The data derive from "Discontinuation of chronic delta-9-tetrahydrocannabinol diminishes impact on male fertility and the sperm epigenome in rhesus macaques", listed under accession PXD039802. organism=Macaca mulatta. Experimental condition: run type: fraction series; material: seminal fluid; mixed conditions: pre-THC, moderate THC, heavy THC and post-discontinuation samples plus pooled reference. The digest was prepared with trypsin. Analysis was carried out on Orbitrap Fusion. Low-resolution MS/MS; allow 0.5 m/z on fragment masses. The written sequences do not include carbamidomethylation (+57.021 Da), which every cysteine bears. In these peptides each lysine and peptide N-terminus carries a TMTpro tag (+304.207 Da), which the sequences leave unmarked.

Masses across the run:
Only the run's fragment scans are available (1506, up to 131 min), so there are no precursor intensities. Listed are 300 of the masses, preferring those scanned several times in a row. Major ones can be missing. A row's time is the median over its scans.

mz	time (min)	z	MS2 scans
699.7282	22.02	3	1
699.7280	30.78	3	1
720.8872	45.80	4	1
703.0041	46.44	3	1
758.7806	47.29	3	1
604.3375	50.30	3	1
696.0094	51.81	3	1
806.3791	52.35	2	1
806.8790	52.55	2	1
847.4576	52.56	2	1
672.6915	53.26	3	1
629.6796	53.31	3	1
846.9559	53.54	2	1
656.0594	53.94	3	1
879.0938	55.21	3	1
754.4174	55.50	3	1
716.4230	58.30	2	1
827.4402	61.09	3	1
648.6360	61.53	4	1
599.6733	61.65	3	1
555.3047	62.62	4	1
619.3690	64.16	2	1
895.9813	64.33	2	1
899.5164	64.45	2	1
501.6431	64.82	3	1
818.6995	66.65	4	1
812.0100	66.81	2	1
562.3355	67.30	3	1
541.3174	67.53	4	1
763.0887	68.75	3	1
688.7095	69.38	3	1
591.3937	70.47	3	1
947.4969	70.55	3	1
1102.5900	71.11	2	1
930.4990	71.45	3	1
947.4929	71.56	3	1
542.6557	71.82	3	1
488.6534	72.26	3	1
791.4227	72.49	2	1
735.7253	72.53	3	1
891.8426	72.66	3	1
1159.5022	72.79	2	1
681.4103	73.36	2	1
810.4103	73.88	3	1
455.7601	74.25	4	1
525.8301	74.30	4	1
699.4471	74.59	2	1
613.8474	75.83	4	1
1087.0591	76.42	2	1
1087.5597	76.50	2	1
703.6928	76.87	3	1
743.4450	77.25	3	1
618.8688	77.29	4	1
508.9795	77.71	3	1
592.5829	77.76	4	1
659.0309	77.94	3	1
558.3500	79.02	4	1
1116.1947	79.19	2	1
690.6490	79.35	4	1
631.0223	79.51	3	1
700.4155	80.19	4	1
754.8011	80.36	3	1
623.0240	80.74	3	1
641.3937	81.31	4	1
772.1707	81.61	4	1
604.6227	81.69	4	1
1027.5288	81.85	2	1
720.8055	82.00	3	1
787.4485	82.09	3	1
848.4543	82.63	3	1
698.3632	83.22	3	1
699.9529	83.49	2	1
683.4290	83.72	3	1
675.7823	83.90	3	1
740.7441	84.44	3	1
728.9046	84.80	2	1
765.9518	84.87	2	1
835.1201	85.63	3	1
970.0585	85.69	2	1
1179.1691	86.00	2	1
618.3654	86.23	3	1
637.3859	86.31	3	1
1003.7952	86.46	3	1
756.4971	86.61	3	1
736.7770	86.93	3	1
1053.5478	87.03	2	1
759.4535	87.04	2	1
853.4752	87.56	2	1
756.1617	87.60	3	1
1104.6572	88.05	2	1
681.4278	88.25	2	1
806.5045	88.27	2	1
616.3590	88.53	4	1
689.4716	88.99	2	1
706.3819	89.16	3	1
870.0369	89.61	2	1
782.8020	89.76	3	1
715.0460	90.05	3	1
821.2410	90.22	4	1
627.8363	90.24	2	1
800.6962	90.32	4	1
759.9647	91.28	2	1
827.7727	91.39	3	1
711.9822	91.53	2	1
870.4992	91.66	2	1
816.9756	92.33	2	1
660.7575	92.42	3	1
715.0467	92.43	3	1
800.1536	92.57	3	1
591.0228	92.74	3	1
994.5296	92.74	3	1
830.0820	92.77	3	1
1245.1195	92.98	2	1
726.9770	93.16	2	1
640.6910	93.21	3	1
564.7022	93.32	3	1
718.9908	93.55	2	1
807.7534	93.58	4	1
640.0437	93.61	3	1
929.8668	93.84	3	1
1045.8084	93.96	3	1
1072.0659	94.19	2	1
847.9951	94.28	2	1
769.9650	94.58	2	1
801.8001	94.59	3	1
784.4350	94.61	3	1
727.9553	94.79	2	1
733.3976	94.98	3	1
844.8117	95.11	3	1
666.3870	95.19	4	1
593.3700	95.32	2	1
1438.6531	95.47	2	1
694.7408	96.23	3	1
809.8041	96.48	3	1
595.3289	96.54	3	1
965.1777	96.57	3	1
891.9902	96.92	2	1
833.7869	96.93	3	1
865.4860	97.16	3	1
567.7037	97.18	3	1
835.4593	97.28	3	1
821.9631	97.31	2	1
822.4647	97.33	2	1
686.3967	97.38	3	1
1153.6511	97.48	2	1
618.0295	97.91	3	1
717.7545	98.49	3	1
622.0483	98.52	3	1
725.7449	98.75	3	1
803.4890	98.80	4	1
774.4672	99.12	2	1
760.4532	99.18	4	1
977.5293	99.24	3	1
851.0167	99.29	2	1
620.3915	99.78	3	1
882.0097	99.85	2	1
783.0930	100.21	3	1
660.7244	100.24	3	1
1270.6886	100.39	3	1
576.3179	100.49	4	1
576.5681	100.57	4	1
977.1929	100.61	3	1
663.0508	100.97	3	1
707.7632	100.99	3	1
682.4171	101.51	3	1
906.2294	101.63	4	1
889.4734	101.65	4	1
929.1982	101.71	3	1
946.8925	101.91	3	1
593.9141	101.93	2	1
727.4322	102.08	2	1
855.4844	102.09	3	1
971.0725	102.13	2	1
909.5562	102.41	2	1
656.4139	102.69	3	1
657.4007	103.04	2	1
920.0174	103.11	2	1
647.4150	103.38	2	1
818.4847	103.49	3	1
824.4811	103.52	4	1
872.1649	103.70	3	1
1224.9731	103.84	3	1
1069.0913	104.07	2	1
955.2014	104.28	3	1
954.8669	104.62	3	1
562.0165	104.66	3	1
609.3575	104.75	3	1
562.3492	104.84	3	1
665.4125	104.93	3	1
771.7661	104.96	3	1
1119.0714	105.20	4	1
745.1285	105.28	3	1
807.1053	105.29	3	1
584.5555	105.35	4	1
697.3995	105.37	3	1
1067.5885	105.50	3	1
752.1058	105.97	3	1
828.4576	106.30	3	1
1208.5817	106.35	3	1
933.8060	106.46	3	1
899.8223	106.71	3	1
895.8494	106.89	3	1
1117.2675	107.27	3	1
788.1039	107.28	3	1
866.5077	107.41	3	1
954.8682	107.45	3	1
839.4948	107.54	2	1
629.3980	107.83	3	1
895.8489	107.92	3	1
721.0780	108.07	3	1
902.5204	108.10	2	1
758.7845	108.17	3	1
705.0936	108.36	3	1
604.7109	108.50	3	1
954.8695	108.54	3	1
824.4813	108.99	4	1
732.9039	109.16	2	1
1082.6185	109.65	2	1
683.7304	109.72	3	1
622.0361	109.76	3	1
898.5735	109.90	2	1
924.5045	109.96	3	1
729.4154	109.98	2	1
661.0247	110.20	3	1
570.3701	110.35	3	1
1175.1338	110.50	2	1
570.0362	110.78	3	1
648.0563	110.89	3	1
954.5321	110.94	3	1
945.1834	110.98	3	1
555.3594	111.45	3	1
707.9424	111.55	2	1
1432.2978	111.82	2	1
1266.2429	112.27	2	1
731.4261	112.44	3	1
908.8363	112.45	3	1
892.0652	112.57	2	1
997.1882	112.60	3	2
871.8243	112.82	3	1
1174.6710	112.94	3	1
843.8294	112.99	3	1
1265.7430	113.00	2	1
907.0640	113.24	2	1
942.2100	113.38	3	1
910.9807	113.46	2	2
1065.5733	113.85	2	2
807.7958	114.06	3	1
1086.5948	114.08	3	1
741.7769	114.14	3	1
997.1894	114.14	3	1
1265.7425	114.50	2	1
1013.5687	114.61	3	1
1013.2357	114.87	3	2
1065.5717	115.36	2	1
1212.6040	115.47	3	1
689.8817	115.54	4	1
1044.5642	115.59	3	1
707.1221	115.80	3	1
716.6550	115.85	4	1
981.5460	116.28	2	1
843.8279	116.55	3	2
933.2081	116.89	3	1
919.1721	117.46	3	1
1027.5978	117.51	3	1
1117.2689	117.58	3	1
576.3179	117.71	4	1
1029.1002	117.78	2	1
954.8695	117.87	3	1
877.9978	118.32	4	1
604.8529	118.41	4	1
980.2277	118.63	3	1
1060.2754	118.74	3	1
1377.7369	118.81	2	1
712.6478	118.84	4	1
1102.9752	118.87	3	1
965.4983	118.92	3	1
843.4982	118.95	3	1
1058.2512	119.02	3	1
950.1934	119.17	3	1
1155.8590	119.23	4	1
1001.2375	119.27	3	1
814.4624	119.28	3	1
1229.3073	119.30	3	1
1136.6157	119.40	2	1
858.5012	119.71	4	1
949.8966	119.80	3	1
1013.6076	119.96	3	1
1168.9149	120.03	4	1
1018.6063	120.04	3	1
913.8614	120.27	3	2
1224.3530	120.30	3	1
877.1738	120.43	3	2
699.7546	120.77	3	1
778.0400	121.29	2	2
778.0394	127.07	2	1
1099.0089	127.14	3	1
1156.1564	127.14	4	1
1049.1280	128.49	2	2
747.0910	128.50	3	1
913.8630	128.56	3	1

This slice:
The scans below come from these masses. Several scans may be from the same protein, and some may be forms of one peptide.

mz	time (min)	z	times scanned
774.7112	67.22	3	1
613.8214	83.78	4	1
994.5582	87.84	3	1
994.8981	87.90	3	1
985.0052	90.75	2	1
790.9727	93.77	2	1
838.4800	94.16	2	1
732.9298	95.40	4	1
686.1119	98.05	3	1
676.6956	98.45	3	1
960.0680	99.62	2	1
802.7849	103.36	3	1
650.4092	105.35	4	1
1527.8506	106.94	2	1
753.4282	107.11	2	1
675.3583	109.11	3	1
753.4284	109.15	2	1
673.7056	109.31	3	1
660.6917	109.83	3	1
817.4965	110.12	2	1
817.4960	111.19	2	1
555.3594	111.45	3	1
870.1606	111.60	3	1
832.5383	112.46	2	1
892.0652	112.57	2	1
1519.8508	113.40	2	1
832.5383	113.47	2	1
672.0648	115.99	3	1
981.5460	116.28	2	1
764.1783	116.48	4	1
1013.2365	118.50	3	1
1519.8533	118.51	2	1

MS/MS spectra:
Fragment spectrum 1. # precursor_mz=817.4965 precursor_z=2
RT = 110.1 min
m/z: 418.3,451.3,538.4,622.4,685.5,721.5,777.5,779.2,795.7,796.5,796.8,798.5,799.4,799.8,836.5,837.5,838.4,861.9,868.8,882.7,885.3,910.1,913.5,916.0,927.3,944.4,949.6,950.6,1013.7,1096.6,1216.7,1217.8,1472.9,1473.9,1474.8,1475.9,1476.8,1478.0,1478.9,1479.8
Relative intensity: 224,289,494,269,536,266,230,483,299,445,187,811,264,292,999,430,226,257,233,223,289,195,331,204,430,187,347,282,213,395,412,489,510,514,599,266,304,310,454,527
Candidates, best first: {"LGFVDLFSK": 0.99}
Peak identities: 418.3 is b1, 451.3 is y1, 538.4 is y2, 622.4 is b3, 685.5 is y3, 721.5 is b4, 798.5 is y4, 799.4 is y4 isotope, 836.5 is b5, 837.5 is b5 isotope, 913.5 is y5, 949.6 is b6, 1096.6 is b7, 1216.7 is y8

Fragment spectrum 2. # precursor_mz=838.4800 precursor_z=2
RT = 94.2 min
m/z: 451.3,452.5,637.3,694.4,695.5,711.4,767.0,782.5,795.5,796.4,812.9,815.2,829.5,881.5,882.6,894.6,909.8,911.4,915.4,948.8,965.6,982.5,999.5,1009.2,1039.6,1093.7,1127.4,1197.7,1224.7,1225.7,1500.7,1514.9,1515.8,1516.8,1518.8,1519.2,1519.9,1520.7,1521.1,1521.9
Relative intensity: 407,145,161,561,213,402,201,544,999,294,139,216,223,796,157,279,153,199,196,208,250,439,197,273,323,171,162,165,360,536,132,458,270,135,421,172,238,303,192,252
Candidates, best first: {"FMQAVTGWK": 0.99}
Peak identities: 451.3 is y1, 637.3 is y2, 694.4 is y3 or b3-NH3, 711.4 is b3, 782.5 is b4, 795.5 is y4, 796.4 is y4 isotope, 829.5 is prec-H2O++, 881.5 is b5, 882.6 is b5 isotope, 894.6 is y5, 965.6 is y6, 982.5 is b6, 1039.6 is b7, 1093.7 is y7, 1197.7 is a8, 1224.7 is y8, 1225.7 is b8

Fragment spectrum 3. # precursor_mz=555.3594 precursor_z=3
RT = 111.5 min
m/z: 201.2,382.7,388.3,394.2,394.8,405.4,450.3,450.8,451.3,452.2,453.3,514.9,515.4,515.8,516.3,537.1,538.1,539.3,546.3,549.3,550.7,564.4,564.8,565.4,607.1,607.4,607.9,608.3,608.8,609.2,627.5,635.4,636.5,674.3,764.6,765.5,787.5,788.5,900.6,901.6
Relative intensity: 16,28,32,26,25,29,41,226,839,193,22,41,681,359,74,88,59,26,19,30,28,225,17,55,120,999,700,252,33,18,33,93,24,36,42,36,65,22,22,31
Candidates, best first: {"LQQLIEALK": 0.99}
Peak identities: 382.7 is y4++, 394.2 is b4++, 450.8 is b5++, 451.3 is y1, 452.2 is y1 isotope, 515.4 is b6++, 564.4 is y2, 607.4 is b8++, 635.4 is y3, 636.5 is y3 isotope, 674.3 is b3, 764.6 is y4, 787.5 is b4, 788.5 is b4 isotope, 900.6 is b5

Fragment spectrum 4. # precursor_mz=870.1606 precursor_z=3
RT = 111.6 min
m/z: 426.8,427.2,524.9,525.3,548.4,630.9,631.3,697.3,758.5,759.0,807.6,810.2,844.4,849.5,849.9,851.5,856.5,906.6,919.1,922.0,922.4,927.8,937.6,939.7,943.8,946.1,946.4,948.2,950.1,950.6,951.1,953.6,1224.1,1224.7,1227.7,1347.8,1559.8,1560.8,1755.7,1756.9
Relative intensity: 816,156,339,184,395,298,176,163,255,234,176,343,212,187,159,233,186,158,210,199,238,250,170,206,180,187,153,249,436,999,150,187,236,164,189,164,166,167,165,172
Candidates, best first: {"KDPVPDLAAWVTNFAAQR isolated at M+1": 0.90}
Peak identities: 426.8 is b2++, 524.9 is b4++, 630.9 is b6++, 758.5 is b9++, 807.6 is y7, 851.5 is b10++, 906.6 is y8, 1347.8 is y12, 1559.8 is y14, 1560.8 is y14 isotope, 1755.7 is y16, 1756.9 is y16 isotope

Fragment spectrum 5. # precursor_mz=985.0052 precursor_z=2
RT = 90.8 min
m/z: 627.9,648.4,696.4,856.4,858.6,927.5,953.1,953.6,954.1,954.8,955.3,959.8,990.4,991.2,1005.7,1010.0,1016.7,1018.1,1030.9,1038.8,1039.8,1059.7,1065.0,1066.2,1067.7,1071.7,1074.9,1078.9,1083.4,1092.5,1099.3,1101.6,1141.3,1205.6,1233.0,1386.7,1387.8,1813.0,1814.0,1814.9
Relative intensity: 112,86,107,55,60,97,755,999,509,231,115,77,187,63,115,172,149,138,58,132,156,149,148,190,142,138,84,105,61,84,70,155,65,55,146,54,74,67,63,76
Candidates, best first: {"FMLCAGSWM[+15.9949]GGK": 0.90}
Peak identities: 696.4 is b3, 856.4 is b4, 927.5 is b5, 1071.7 is b7

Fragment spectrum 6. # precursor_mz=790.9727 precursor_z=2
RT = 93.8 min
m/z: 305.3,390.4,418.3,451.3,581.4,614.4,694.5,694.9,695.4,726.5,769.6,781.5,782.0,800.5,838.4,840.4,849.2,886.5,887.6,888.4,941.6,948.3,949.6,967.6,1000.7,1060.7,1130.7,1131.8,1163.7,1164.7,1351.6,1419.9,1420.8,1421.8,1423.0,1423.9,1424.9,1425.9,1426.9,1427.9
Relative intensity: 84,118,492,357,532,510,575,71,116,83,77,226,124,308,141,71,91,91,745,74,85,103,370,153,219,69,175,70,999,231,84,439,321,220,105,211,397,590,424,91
Candidates, best first: {"IYISWYK": 0.99}
Peak identities: 390.4 is a1, 418.3 is b1, 451.3 is y1, 581.4 is b2, 614.4 is y2, 694.5 is b3, 781.5 is b4, 782.0 is prec-H2O++, 800.5 is y3, 887.6 is y4, 888.4 is y4 isotope, 949.6 is b5-H2O, 967.6 is b5, 1000.7 is y5, 1130.7 is b6, 1131.8 is b6 isotope, 1163.7 is y6, 1164.7 is y6 isotope

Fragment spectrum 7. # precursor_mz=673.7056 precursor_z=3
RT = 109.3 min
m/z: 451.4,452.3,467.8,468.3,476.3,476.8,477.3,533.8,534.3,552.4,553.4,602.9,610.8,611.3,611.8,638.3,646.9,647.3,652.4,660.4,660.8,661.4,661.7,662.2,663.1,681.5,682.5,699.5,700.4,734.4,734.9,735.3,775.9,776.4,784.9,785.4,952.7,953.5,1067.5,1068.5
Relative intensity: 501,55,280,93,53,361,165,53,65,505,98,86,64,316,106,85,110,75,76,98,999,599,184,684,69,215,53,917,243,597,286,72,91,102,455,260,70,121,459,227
Candidates, best first: {"FWWENPGVFTK": 0.99}
Peak identities: 451.4 is y1, 452.3 is b1, 467.8 is y6-H2O++, 476.8 is y6++, 533.8 is y7++, 552.4 is y2, 553.4 is y2 isotope, 611.3 is b7++, 638.3 is b2, 660.8 is b8++, 681.5 is y3-H2O, 699.5 is y3, 700.4 is y3 isotope, 734.4 is b9++, 952.7 is y6, 953.5 is b4, 1067.5 is b5, 1068.5 is b5 isotope

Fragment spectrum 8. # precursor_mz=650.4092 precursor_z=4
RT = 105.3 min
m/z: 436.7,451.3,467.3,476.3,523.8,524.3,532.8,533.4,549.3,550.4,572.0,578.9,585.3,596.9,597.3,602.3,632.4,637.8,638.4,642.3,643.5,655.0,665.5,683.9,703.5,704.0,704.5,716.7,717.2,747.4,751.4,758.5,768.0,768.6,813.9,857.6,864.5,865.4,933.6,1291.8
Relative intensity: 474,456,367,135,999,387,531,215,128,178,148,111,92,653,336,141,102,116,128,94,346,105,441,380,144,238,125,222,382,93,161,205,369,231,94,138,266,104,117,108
Candidates, best first: {"DFALLSLQVPLKDVK": 0.99}
Peak identities: 451.3 is y1, 476.3 is b6++, 523.8 is b7-H2O++, 532.8 is b7++, 549.3 is b2-H2O or y4++, 550.4 is y2, 596.9 is b8++, 638.4 is b3, 665.5 is y3, 704.0 is y7++, 751.4 is b4, 768.0 is y8++, 864.5 is b5, 865.4 is b5 isotope, 933.6 is b6-H2O, 1291.8 is b9

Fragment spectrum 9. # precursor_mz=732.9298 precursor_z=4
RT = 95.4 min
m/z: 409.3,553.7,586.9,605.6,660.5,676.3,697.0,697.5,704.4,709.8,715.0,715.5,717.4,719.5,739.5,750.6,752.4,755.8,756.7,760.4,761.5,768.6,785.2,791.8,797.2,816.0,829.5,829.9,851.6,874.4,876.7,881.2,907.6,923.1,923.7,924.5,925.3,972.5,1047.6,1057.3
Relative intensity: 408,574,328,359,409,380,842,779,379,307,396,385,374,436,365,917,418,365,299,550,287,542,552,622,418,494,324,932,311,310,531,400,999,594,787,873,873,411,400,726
Candidates, best first: {"EILTLLQGVHQGAGFQDIPKR": 0.99}
Peak identities: 660.5 is b3, 697.0 is y10++, 704.4 is y3, 829.9 is y12++, 874.4 is b5, 907.6 is y14++

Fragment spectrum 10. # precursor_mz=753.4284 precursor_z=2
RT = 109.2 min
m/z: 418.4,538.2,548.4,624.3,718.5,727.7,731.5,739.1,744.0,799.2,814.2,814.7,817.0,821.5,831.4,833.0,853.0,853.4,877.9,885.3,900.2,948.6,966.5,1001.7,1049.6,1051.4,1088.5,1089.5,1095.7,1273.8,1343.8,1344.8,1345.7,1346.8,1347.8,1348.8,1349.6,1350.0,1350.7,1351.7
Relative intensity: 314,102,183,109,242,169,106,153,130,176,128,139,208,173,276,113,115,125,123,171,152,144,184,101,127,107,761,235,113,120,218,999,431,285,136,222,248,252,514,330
Candidates, best first: {"ISNVFTFAFR": 0.90}
Peak identities: 418.4 is b1, 624.3 is y5-NH3, 718.5 is b4, 948.6 is b6-H2O, 966.5 is b6, 1001.7 is y8, 1088.5 is y9, 1089.5 is y9 isotope, 1095.7 is b7-H2O

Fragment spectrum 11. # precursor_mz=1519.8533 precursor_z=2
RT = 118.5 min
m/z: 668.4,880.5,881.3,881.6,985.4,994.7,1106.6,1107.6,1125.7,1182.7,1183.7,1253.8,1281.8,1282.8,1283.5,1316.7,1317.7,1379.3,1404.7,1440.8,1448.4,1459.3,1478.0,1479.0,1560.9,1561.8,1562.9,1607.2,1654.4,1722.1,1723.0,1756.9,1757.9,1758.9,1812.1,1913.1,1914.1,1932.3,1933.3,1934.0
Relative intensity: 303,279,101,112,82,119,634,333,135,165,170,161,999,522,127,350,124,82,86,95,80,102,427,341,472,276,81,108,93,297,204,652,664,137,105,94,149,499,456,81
Candidates, best first: {"AVVHGILMGVPVPFPIPEPDGCK isolated at M+1": 0.90}
Peak identities: 668.4 is y3, 880.5 is y5, 881.6 is b6, 994.7 is b7, 1106.6 is y7, 1107.6 is y7 isotope, 1125.7 is b8, 1182.7 is b9, 1253.8 is a10, 1281.8 is b10, 1282.8 is b10 isotope, 1316.7 is y9, 1317.7 is y9 isotope, 1478.0 is b12, 1479.0 is b12 isotope, 1560.9 is y11, 1561.8 is y11 isotope, 1722.1 is b14, 1723.0 is b14 isotope, 1756.9 is y13, 1757.9 is y13 isotope, 1913.1 is y15, 1914.1 is b16-H2O, 1932.3 is b16, 1933.3 is b16 isotope

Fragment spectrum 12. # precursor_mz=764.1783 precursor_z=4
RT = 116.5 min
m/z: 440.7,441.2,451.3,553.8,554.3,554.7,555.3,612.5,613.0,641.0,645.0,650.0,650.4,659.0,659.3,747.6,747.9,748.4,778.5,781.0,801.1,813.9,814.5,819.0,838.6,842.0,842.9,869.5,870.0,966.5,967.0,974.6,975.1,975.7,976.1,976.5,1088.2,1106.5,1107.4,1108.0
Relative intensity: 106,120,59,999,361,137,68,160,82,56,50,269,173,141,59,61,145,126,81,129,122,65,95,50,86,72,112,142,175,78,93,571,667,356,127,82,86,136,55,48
Candidates, best first: {"AVVHGILM[+15.9949]GVPVPFPIPEPDGCK": 0.90}
Peak identities: 440.7 is y5++, 451.3 is y1, 553.8 is y7++, 650.4 is y3-H2O, 659.0 is y9++, 747.9 is b12++, 781.0 is y11++, 869.5 is b14++, 974.6 is b16++, 1106.5 is y7, 1107.4 is y7 isotope

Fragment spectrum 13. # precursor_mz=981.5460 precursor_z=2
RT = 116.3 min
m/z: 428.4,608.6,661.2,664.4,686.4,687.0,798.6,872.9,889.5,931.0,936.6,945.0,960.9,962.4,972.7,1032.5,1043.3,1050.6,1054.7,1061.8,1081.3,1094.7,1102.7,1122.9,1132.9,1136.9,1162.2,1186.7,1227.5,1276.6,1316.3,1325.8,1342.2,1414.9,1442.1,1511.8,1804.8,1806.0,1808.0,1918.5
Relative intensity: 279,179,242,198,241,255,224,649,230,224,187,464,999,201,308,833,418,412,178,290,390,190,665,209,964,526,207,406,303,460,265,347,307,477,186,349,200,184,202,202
Candidates, best first: {"SFFPENWLWK": 0.90}
Peak identities: 686.4 is b3, 936.6 is y4, 972.7 is prec-H2O++, 1050.6 is y5, 1276.6 is y7, 1325.8 is b8, 1511.8 is b9

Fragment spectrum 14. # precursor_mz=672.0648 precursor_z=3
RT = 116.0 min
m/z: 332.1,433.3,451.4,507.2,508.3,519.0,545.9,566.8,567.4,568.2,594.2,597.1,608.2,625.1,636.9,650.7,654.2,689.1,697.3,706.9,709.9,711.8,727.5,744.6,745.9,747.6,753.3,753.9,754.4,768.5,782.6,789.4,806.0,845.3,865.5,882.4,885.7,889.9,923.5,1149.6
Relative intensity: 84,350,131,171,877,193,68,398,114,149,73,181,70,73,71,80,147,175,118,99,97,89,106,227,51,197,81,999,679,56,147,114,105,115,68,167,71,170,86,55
Candidates, best first: {"QIYRIDHYLGK": 0.90}
Peak identities: 451.4 is y1, 508.3 is y2, 519.0 is y6++, 697.3 is b8++, 753.9 is b9++, 782.6 is b10++ or y10-H2O++, 865.5 is b4, 1149.6 is y7

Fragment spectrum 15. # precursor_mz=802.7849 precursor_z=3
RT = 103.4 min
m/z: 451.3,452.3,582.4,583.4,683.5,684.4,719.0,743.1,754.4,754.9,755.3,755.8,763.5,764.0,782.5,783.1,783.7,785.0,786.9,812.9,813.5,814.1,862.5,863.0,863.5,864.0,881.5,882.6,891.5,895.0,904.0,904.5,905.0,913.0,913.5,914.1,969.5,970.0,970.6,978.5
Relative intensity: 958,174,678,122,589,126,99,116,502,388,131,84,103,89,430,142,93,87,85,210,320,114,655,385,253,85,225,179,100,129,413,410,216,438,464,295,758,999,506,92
Candidates, best first: {"AWITGFTGSAGTAVVTMK": 0.90}
Peak identities: 451.3 is y1, 452.3 is y1 isotope, 582.4 is y2, 583.4 is y2 isotope, 683.5 is y3, 684.4 is y3 isotope, 719.0 is b12-H2O++, 754.4 is b13-H2O++, 763.5 is b13++, 782.5 is y4, 812.9 is b14++, 862.5 is b15++, 881.5 is y5, 904.0 is b16-H2O++, 913.0 is b16++, 969.5 is b17-H2O++, 978.5 is b17++

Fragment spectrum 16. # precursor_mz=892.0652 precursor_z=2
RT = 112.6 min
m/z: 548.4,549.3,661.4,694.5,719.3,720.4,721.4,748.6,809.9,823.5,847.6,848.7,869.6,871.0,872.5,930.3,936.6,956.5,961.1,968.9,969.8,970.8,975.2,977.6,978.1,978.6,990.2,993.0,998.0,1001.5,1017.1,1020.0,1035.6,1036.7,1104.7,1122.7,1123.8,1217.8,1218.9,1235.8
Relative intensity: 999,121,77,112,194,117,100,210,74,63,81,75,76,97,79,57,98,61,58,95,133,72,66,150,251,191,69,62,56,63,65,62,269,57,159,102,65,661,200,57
Candidates, best first: {"LLYELVSIPK": 0.99}
Peak identities: 548.4 is y2, 549.3 is y2 isotope, 661.4 is y3, 694.5 is b3, 748.6 is y4, 823.5 is b4, 847.6 is y5, 936.6 is b5, 1035.6 is b6, 1036.7 is b6 isotope, 1104.7 is b7-H2O, 1122.7 is b7, 1123.8 is b7 isotope, 1217.8 is b8-H2O, 1218.9 is b8-H2O isotope, 1235.8 is b8

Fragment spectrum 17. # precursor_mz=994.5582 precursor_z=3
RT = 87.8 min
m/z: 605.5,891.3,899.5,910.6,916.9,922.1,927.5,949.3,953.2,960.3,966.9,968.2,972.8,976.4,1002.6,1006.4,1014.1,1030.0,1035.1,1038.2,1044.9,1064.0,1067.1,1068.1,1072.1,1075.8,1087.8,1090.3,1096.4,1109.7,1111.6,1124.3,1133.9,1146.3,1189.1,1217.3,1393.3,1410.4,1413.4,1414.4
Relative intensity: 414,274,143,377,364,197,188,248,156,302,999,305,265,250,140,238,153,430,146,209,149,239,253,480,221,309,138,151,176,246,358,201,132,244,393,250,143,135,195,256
Candidates, best first: {"ASQGISTYLNWYQQKPGK": 0.45, "another sequence or form": 0.55}
Peak identities: 605.5 is y3, 972.8 is b14++, 1111.6 is y13++, 1189.1 is b15++

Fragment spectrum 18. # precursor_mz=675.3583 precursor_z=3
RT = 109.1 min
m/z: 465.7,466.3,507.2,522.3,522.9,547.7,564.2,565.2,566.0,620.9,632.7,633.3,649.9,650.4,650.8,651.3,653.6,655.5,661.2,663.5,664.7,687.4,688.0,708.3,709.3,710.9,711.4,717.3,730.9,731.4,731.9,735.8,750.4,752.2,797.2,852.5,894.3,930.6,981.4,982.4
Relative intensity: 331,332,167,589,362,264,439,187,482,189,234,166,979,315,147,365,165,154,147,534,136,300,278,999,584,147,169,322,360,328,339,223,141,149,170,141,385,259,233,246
Candidates, best first: {"LTLQGIISWGSGCGDR": 0.99}
Peak identities: 507.2 is y4, 547.7 is y10++, 564.2 is y5, 565.2 is y5 isotope, 566.0 is b8++, 632.7 is y12++, 649.9 is b9-H2O++, 651.3 is y6, 687.4 is b10++, 708.3 is y7, 709.3 is y7 isotope, 730.9 is b11++, 894.3 is y8, 930.6 is b6, 981.4 is y9

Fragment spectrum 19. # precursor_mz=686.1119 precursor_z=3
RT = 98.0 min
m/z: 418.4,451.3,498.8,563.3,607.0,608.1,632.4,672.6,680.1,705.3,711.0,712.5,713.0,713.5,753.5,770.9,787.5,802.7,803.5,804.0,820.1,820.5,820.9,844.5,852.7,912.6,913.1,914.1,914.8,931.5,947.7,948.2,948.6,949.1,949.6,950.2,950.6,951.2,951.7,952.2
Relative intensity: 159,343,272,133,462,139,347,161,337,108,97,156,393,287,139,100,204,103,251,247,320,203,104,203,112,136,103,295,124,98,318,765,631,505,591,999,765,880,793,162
Candidates, best first: {"IVDLVSELKK": 0.99}
Peak identities: 418.4 is b1, 451.3 is y1, 607.0 is y5++, 632.4 is b3, 680.1 is prec-H2O+++, 713.0 is y7++, 770.9 is y8++, 803.5 is b9++, 820.1 is y9++, 844.5 is b5, 931.5 is b6

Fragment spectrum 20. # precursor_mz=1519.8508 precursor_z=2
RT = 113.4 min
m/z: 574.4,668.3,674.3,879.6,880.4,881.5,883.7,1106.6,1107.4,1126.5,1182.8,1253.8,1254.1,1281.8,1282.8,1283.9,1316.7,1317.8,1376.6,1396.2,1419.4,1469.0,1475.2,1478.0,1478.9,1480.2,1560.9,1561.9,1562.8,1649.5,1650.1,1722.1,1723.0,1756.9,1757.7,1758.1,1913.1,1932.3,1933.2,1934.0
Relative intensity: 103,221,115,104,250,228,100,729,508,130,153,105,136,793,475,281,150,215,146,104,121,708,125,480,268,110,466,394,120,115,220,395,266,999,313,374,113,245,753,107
Candidates, best first: {"AVVHGILMGVPVPFPIPEPDGCK isolated at M+1": 0.90}
Peak identities: 574.4 is b3, 668.3 is y3, 880.4 is y5, 1106.6 is y7, 1182.8 is b9, 1253.8 is a10, 1281.8 is b10, 1282.8 is b10 isotope, 1316.7 is y9, 1478.0 is b12, 1478.9 is b12 isotope, 1560.9 is y11, 1561.9 is y11 isotope, 1722.1 is b14, 1723.0 is b14 isotope, 1756.9 is y13, 1757.7 is y13 isotope, 1913.1 is y15, 1932.3 is b16

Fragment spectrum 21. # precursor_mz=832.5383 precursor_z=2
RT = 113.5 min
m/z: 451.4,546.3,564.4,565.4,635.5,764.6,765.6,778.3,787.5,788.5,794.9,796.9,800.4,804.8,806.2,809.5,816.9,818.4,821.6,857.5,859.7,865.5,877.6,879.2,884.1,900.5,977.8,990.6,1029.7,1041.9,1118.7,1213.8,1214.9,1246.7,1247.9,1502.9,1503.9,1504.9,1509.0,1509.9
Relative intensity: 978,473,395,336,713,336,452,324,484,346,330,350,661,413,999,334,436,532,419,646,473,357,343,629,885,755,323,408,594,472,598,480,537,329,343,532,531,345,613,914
The same neutral mass as scan 3, in a different charge state, but 2 min later. Shared peaks include that scan's b4, b5, y1, y2, y3 and y4.
Candidates, best first: {"LQQLIEALK": 0.99}
Peak identities: 451.4 is y1, 546.3 is b2, 564.4 is y2, 635.5 is y3, 764.6 is y4, 787.5 is b4, 877.6 is y5, 900.5 is b5, 990.6 is y6, 1029.7 is b6, 1118.7 is y7, 1213.8 is b8, 1246.7 is y8

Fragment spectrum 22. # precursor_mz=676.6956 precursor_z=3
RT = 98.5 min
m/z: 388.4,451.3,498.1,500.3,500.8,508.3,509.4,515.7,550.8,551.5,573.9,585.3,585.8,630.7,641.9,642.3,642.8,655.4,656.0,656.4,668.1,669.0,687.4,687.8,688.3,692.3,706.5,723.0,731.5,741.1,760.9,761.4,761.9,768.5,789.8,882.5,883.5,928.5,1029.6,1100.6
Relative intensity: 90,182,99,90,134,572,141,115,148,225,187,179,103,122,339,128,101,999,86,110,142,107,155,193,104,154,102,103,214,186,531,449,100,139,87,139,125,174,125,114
Candidates, best first: {"M[+15.9949]VMTVFACLM[+15.9949]GK": 0.70, "MVM[+15.9949]TVFACLM[+15.9949]GK": 0.30}
The site of the modification is ambiguous.
Peak identities (best match): 451.3 is y1, 500.3 is y6++, 508.3 is y2, 509.4 is y2 isotope, 550.8 is b7++, 573.9 is y7++, 655.4 is y3, 687.4 is b9++, 760.9 is b10++, 768.5 is y4, 789.8 is b11++, 882.5 is b5, 928.5 is y5, 1029.6 is b6, 1100.6 is b7

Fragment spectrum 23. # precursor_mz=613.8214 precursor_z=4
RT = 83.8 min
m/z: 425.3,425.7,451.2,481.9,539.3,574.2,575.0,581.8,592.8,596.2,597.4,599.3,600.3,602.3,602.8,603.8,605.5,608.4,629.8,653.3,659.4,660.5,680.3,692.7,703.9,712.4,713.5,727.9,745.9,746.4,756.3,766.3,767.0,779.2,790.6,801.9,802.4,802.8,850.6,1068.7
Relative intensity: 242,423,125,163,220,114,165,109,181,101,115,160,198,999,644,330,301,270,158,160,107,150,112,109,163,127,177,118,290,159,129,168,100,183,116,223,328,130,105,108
Candidates, best first: {"IFFHLNAVALGDGGHYTCR": 0.99}
Peak identities: 425.3 is b4++, 481.9 is b5++, 599.3 is y4, 653.3 is y12++, 659.4 is b9++, 712.4 is b3, 745.9 is y14++, 801.9 is b12++

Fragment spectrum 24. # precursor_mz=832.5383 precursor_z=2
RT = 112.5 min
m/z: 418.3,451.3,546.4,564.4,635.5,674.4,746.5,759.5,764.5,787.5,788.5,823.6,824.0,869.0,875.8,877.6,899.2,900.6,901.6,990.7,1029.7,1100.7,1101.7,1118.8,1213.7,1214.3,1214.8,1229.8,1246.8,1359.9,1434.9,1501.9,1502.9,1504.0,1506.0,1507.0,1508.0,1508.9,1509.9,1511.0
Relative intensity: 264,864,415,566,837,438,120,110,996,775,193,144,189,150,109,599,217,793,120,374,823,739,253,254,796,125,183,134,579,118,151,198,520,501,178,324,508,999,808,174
The same precursor as scan 21. Shared peaks include scan 21's y1, y2, y3, y4, y5, y6, y7 and y8.
Candidates, best first: {"LQQLIEALK": 0.99}
Peak identities: 418.3 is b1, 451.3 is y1, 546.4 is b2, 564.4 is y2, 635.5 is y3, 674.4 is b3, 746.5 is y4-H2O, 759.5 is a4, 764.5 is y4, 787.5 is b4, 788.5 is b4 isotope, 823.6 is prec-H2O++, 877.6 is y5, 900.6 is b5, 901.6 is b5 isotope, 990.7 is y6, 1029.7 is b6, 1100.7 is b7, 1118.8 is y7, 1213.7 is b8, 1229.8 is y8-NH3, 1246.8 is y8

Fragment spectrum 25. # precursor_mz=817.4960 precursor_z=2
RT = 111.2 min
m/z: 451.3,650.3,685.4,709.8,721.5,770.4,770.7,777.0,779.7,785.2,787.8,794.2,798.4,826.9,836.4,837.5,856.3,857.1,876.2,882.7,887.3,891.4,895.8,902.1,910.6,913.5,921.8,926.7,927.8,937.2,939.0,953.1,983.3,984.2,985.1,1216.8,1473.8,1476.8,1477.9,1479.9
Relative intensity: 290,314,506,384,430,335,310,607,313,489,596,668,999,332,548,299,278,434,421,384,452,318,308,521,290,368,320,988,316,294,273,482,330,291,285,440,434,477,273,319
Same precursor as scan 1. Recurring here: scan 1's b4, b5, y1, y3, y4, y5 and y8.
Candidates, best first: {"LGFVDLFSK": 0.99}
Peak identities: 451.3 is y1, 685.4 is y3, 721.5 is b4, 798.4 is y4, 836.4 is b5, 837.5 is b5 isotope, 913.5 is y5, 1216.8 is y8

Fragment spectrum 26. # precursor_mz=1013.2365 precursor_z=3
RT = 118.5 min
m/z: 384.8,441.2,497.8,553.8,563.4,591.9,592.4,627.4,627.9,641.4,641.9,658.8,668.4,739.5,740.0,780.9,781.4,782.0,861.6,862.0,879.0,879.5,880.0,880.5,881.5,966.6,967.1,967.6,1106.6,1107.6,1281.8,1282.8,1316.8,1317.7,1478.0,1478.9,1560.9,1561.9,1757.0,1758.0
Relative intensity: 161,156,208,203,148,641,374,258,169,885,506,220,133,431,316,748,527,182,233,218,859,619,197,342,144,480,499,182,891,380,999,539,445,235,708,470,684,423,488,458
Relative to scan 12, this peptide measures about 16.00 Da lighter. Shared peaks include that scan's y7, y7++, y9++ and y11++. Moved by the same mass, divided by the ion's charge: that scan's b12++ to 739.5, b14++ to 861.6, b16++ to 966.6.
Candidates, best first: {"AVVHGILMGVPVPFPIPEPDGCK": 0.99}
Peak identities: 384.8 is b5++, 497.8 is b7++, 553.8 is y7++, 563.4 is b8++, 591.9 is b9++, 641.4 is b10++, 658.8 is y9++, 668.4 is y3, 739.5 is b12++, 780.9 is y11++, 861.6 is b14++, 879.0 is y13++, 880.5 is y5, 966.6 is b16++, 1106.6 is y7, 1107.6 is y7 isotope, 1281.8 is b10, 1282.8 is b10 isotope, 1316.8 is y9, 1317.7 is y9 isotope, 1478.0 is b12, 1478.9 is b12 isotope, 1560.9 is y11, 1561.9 is y11 isotope, 1757.0 is y13, 1758.0 is y13 isotope

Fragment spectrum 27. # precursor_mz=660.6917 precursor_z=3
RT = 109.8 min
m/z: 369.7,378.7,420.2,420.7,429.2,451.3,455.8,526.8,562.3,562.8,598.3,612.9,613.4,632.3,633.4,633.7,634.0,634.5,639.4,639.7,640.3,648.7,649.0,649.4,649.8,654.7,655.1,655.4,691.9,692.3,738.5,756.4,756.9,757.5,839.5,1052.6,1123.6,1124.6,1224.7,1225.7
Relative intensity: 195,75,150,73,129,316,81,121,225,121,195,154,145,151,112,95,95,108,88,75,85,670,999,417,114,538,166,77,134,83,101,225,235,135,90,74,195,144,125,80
Candidates, best first: {"WFWDLATGTM[+15.9949]K": 0.99}
Peak identities: 378.7 is y4++, 420.2 is y5-H2O++, 429.2 is y5++, 451.3 is y1, 455.8 is y6-H2O++, 526.8 is b5++, 562.3 is b6++, 598.3 is y2, 612.9 is b7++, 632.3 is b8-H2O++, 654.7 is prec-H2O+++, 691.9 is b9++, 738.5 is y4-H2O, 756.4 is y4, 839.5 is y5-H2O, 1052.6 is b5, 1123.6 is b6, 1124.6 is b6 isotope, 1224.7 is b7, 1225.7 is b7 isotope

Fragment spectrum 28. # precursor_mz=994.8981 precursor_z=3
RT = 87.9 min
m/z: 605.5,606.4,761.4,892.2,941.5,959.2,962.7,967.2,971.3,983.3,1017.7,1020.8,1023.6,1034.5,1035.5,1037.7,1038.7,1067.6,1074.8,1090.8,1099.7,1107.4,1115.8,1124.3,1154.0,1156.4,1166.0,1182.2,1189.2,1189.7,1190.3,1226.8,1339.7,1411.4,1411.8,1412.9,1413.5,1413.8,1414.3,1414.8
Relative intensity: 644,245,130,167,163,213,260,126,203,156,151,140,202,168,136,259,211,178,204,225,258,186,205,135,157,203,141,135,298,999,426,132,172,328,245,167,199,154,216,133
Candidates, best first: {"ASQGISTYLNWYQQKPGK isolated at M+1": 0.30, "another sequence or form": 0.70}
Peak identities: 605.5 is y3, 606.4 is y3 isotope, 761.4 is b5, 1037.7 is y4, 1038.7 is y4 isotope, 1067.6 is y12++, 1189.2 is b15++, 1339.7 is b10

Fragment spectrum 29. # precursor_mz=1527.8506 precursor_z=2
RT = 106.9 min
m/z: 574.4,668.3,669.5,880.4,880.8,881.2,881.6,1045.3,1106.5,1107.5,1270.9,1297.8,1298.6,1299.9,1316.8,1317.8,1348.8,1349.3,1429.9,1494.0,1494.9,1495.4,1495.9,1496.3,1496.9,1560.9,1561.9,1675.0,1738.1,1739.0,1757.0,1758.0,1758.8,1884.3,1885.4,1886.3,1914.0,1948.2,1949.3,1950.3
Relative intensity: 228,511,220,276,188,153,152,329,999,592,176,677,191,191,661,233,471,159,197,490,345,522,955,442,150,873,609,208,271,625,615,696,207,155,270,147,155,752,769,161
Candidates, best first: {"AVVHGILM[+15.9949]GVPVPFPIPEPDGCK isolated at M+1": 0.90}
Peak identities: 574.4 is b3, 668.3 is y3, 669.5 is y3 isotope, 880.4 is y5, 881.6 is b6, 1106.5 is y7, 1107.5 is y7 isotope, 1297.8 is b10, 1316.8 is y9, 1317.8 is y9 isotope, 1494.0 is b12, 1494.9 is b12 isotope, 1560.9 is y11, 1561.9 is y11 isotope, 1738.1 is b14, 1757.0 is y13, 1758.0 is y13 isotope, 1948.2 is b16, 1949.3 is b16 isotope

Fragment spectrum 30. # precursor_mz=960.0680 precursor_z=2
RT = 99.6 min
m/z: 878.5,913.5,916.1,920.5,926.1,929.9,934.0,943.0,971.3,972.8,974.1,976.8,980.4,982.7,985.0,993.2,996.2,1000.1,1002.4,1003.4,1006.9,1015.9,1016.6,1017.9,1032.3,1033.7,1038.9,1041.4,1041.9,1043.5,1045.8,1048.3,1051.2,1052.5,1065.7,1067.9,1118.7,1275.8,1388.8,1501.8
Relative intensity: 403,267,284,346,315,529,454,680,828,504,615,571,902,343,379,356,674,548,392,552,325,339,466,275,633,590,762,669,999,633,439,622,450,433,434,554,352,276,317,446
Candidates, best first: {"LLLTSAPSLAASPAFR": 0.90}
Peak identities: 1016.6 is y10, 1275.8 is y13, 1388.8 is y14, 1501.8 is y15

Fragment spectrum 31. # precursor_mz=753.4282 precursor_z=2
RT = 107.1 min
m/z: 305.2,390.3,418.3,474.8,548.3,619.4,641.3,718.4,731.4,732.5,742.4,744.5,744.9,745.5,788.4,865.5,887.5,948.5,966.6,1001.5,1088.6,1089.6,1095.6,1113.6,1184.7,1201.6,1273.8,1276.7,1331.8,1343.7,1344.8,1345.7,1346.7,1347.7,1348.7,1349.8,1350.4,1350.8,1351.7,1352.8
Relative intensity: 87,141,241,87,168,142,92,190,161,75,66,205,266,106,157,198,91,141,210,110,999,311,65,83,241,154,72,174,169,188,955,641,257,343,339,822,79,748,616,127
Same precursor as scan 10, but 2 min earlier. The peaks in common include scan 10's b1, b4, b6, y8 and y9.
Candidates, best first: {"ISNVFTFAFR": 0.99}
Peak identities: 305.2 is y2-NH3, 390.3 is a1, 418.3 is b1, 619.4 is b3, 641.3 is y5, 718.4 is b4, 744.5 is prec-H2O++, 788.4 is y6, 865.5 is b5, 887.5 is y7, 948.5 is b6-H2O, 966.6 is b6, 1001.5 is y8, 1088.6 is y9, 1089.6 is y9 isotope, 1095.6 is b7-H2O, 1113.6 is b7, 1184.7 is b8, 1331.8 is b9

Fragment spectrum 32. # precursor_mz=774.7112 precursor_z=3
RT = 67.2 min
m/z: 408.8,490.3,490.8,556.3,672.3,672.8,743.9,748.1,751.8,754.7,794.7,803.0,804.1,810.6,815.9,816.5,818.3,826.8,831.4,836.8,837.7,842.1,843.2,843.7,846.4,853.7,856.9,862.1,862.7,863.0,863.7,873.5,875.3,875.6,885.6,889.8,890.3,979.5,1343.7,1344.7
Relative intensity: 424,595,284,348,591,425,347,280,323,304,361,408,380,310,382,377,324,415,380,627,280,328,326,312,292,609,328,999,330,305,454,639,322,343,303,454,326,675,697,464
Candidates, best first: {"HNPYYPEDTGQVFQVSH": 0.40, "another sequence or form": 0.60}
Peak identities: 408.8 is b4++, 490.3 is b5++, 556.3 is b2, 672.3 is y12++, 816.5 is b4, 853.7 is b12++, 979.5 is b5, 1343.7 is y12, 1344.7 is y12 isotope

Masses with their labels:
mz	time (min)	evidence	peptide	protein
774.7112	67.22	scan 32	HNPYYPEDTGQVFQVSH (only a guess)	KLK3, if the peptide is right
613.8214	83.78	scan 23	IFFHLNAVALGDGGHYTCR	A1BG
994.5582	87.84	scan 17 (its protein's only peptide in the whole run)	ASQGISTYLNWYQQKPGK (only a guess)	IGKV1-43, if the peptide is right (rests on one peptide)
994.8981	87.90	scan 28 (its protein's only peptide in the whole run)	ASQGISTYLNWYQQKPGK isolated at M+1 (only a guess)	IGKV1-43, if the peptide is right (rests on one peptide)
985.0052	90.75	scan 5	FMLCAGSWM[+15.9949]GGK	KLK3
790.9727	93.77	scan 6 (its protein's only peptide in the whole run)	IYISWYK	EDDM3B (rests on one peptide)
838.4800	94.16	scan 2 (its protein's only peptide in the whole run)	FMQAVTGWK	AGT (rests on one peptide)
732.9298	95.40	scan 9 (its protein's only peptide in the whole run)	EILTLLQGVHQGAGFQDIPKR	TSN (rests on one peptide)
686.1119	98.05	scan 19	IVDLVSELKK	SERPINA4
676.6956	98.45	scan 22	M[+15.9949]VMTVFACLM[+15.9949]GK (site uncertain)	LCP1
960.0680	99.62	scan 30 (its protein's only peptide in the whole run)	LLLTSAPSLAASPAFR	NAGLU (rests on one peptide)
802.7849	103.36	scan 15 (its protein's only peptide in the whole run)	AWITGFTGSAGTAVVTMK	XPNPEP2 (rests on one peptide)
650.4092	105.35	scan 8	DFALLSLQVPLKDVK	C4B
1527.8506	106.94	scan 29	AVVHGILM[+15.9949]GVPVPFPIPEPDGCK isolated at M+1	NPC2
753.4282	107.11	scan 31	ISNVFTFAFR	Lactoperoxidase (G7NHR9)
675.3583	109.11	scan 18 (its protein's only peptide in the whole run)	LTLQGIISWGSGCGDR	F12 (rests on one peptide)
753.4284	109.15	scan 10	ISNVFTFAFR	Lactoperoxidase (G7NHR9)
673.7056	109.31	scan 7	FWWENPGVFTK	Lactoperoxidase (G7NHR9)
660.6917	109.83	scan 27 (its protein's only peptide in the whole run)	WFWDLATGTM[+15.9949]K	Hemopexin (G7NE15) (rests on one peptide)
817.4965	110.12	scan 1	LGFVDLFSK	SERPINA4
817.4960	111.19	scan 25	LGFVDLFSK	SERPINA4
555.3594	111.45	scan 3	LQQLIEALK	ACR
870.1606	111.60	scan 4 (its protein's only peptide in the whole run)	KDPVPDLAAWVTNFAAQR isolated at M+1	NAGLU (rests on one peptide)
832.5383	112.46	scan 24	LQQLIEALK	ACR
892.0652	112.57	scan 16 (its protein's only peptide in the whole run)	LLYELVSIPK	PSME4 (rests on one peptide)
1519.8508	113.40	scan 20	AVVHGILMGVPVPFPIPEPDGCK isolated at M+1	NPC2
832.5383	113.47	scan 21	LQQLIEALK	ACR
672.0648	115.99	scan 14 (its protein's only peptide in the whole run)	QIYRIDHYLGK	G6PD (rests on one peptide)
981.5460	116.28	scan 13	SFFPENWLWK	a variant or close relative of C4B
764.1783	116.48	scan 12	AVVHGILM[+15.9949]GVPVPFPIPEPDGCK	NPC2
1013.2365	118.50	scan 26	AVVHGILMGVPVPFPIPEPDGCK	NPC2
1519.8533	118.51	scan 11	AVVHGILMGVPVPFPIPEPDGCK isolated at M+1	NPC2

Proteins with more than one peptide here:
- Scans 1, 19 and 25: 2 peptides of Serpin family A member 4 (SERPINA4, A0A5F7ZU91). These scans cover residues 194-203 and 336-344 of its 427 residues.
- Scans 4 and 30: 2 peptides of Alpha-N-acetylglucosaminidase (NAGLU, A0A5F8AMJ9). These scans cover residues 465-482 and 542-557 of its 743 residues.
- Scans 7, 10 and 31: 2 peptides of Lactoperoxidase (EGK_08576, G7NHR9). These scans cover residues 456-465 and 648-658 of its 715 residues.
- Scans 8 and 13: 2 peptides of Complement C4-B preproprotein (C4B, H9YW54) or of its close relatives.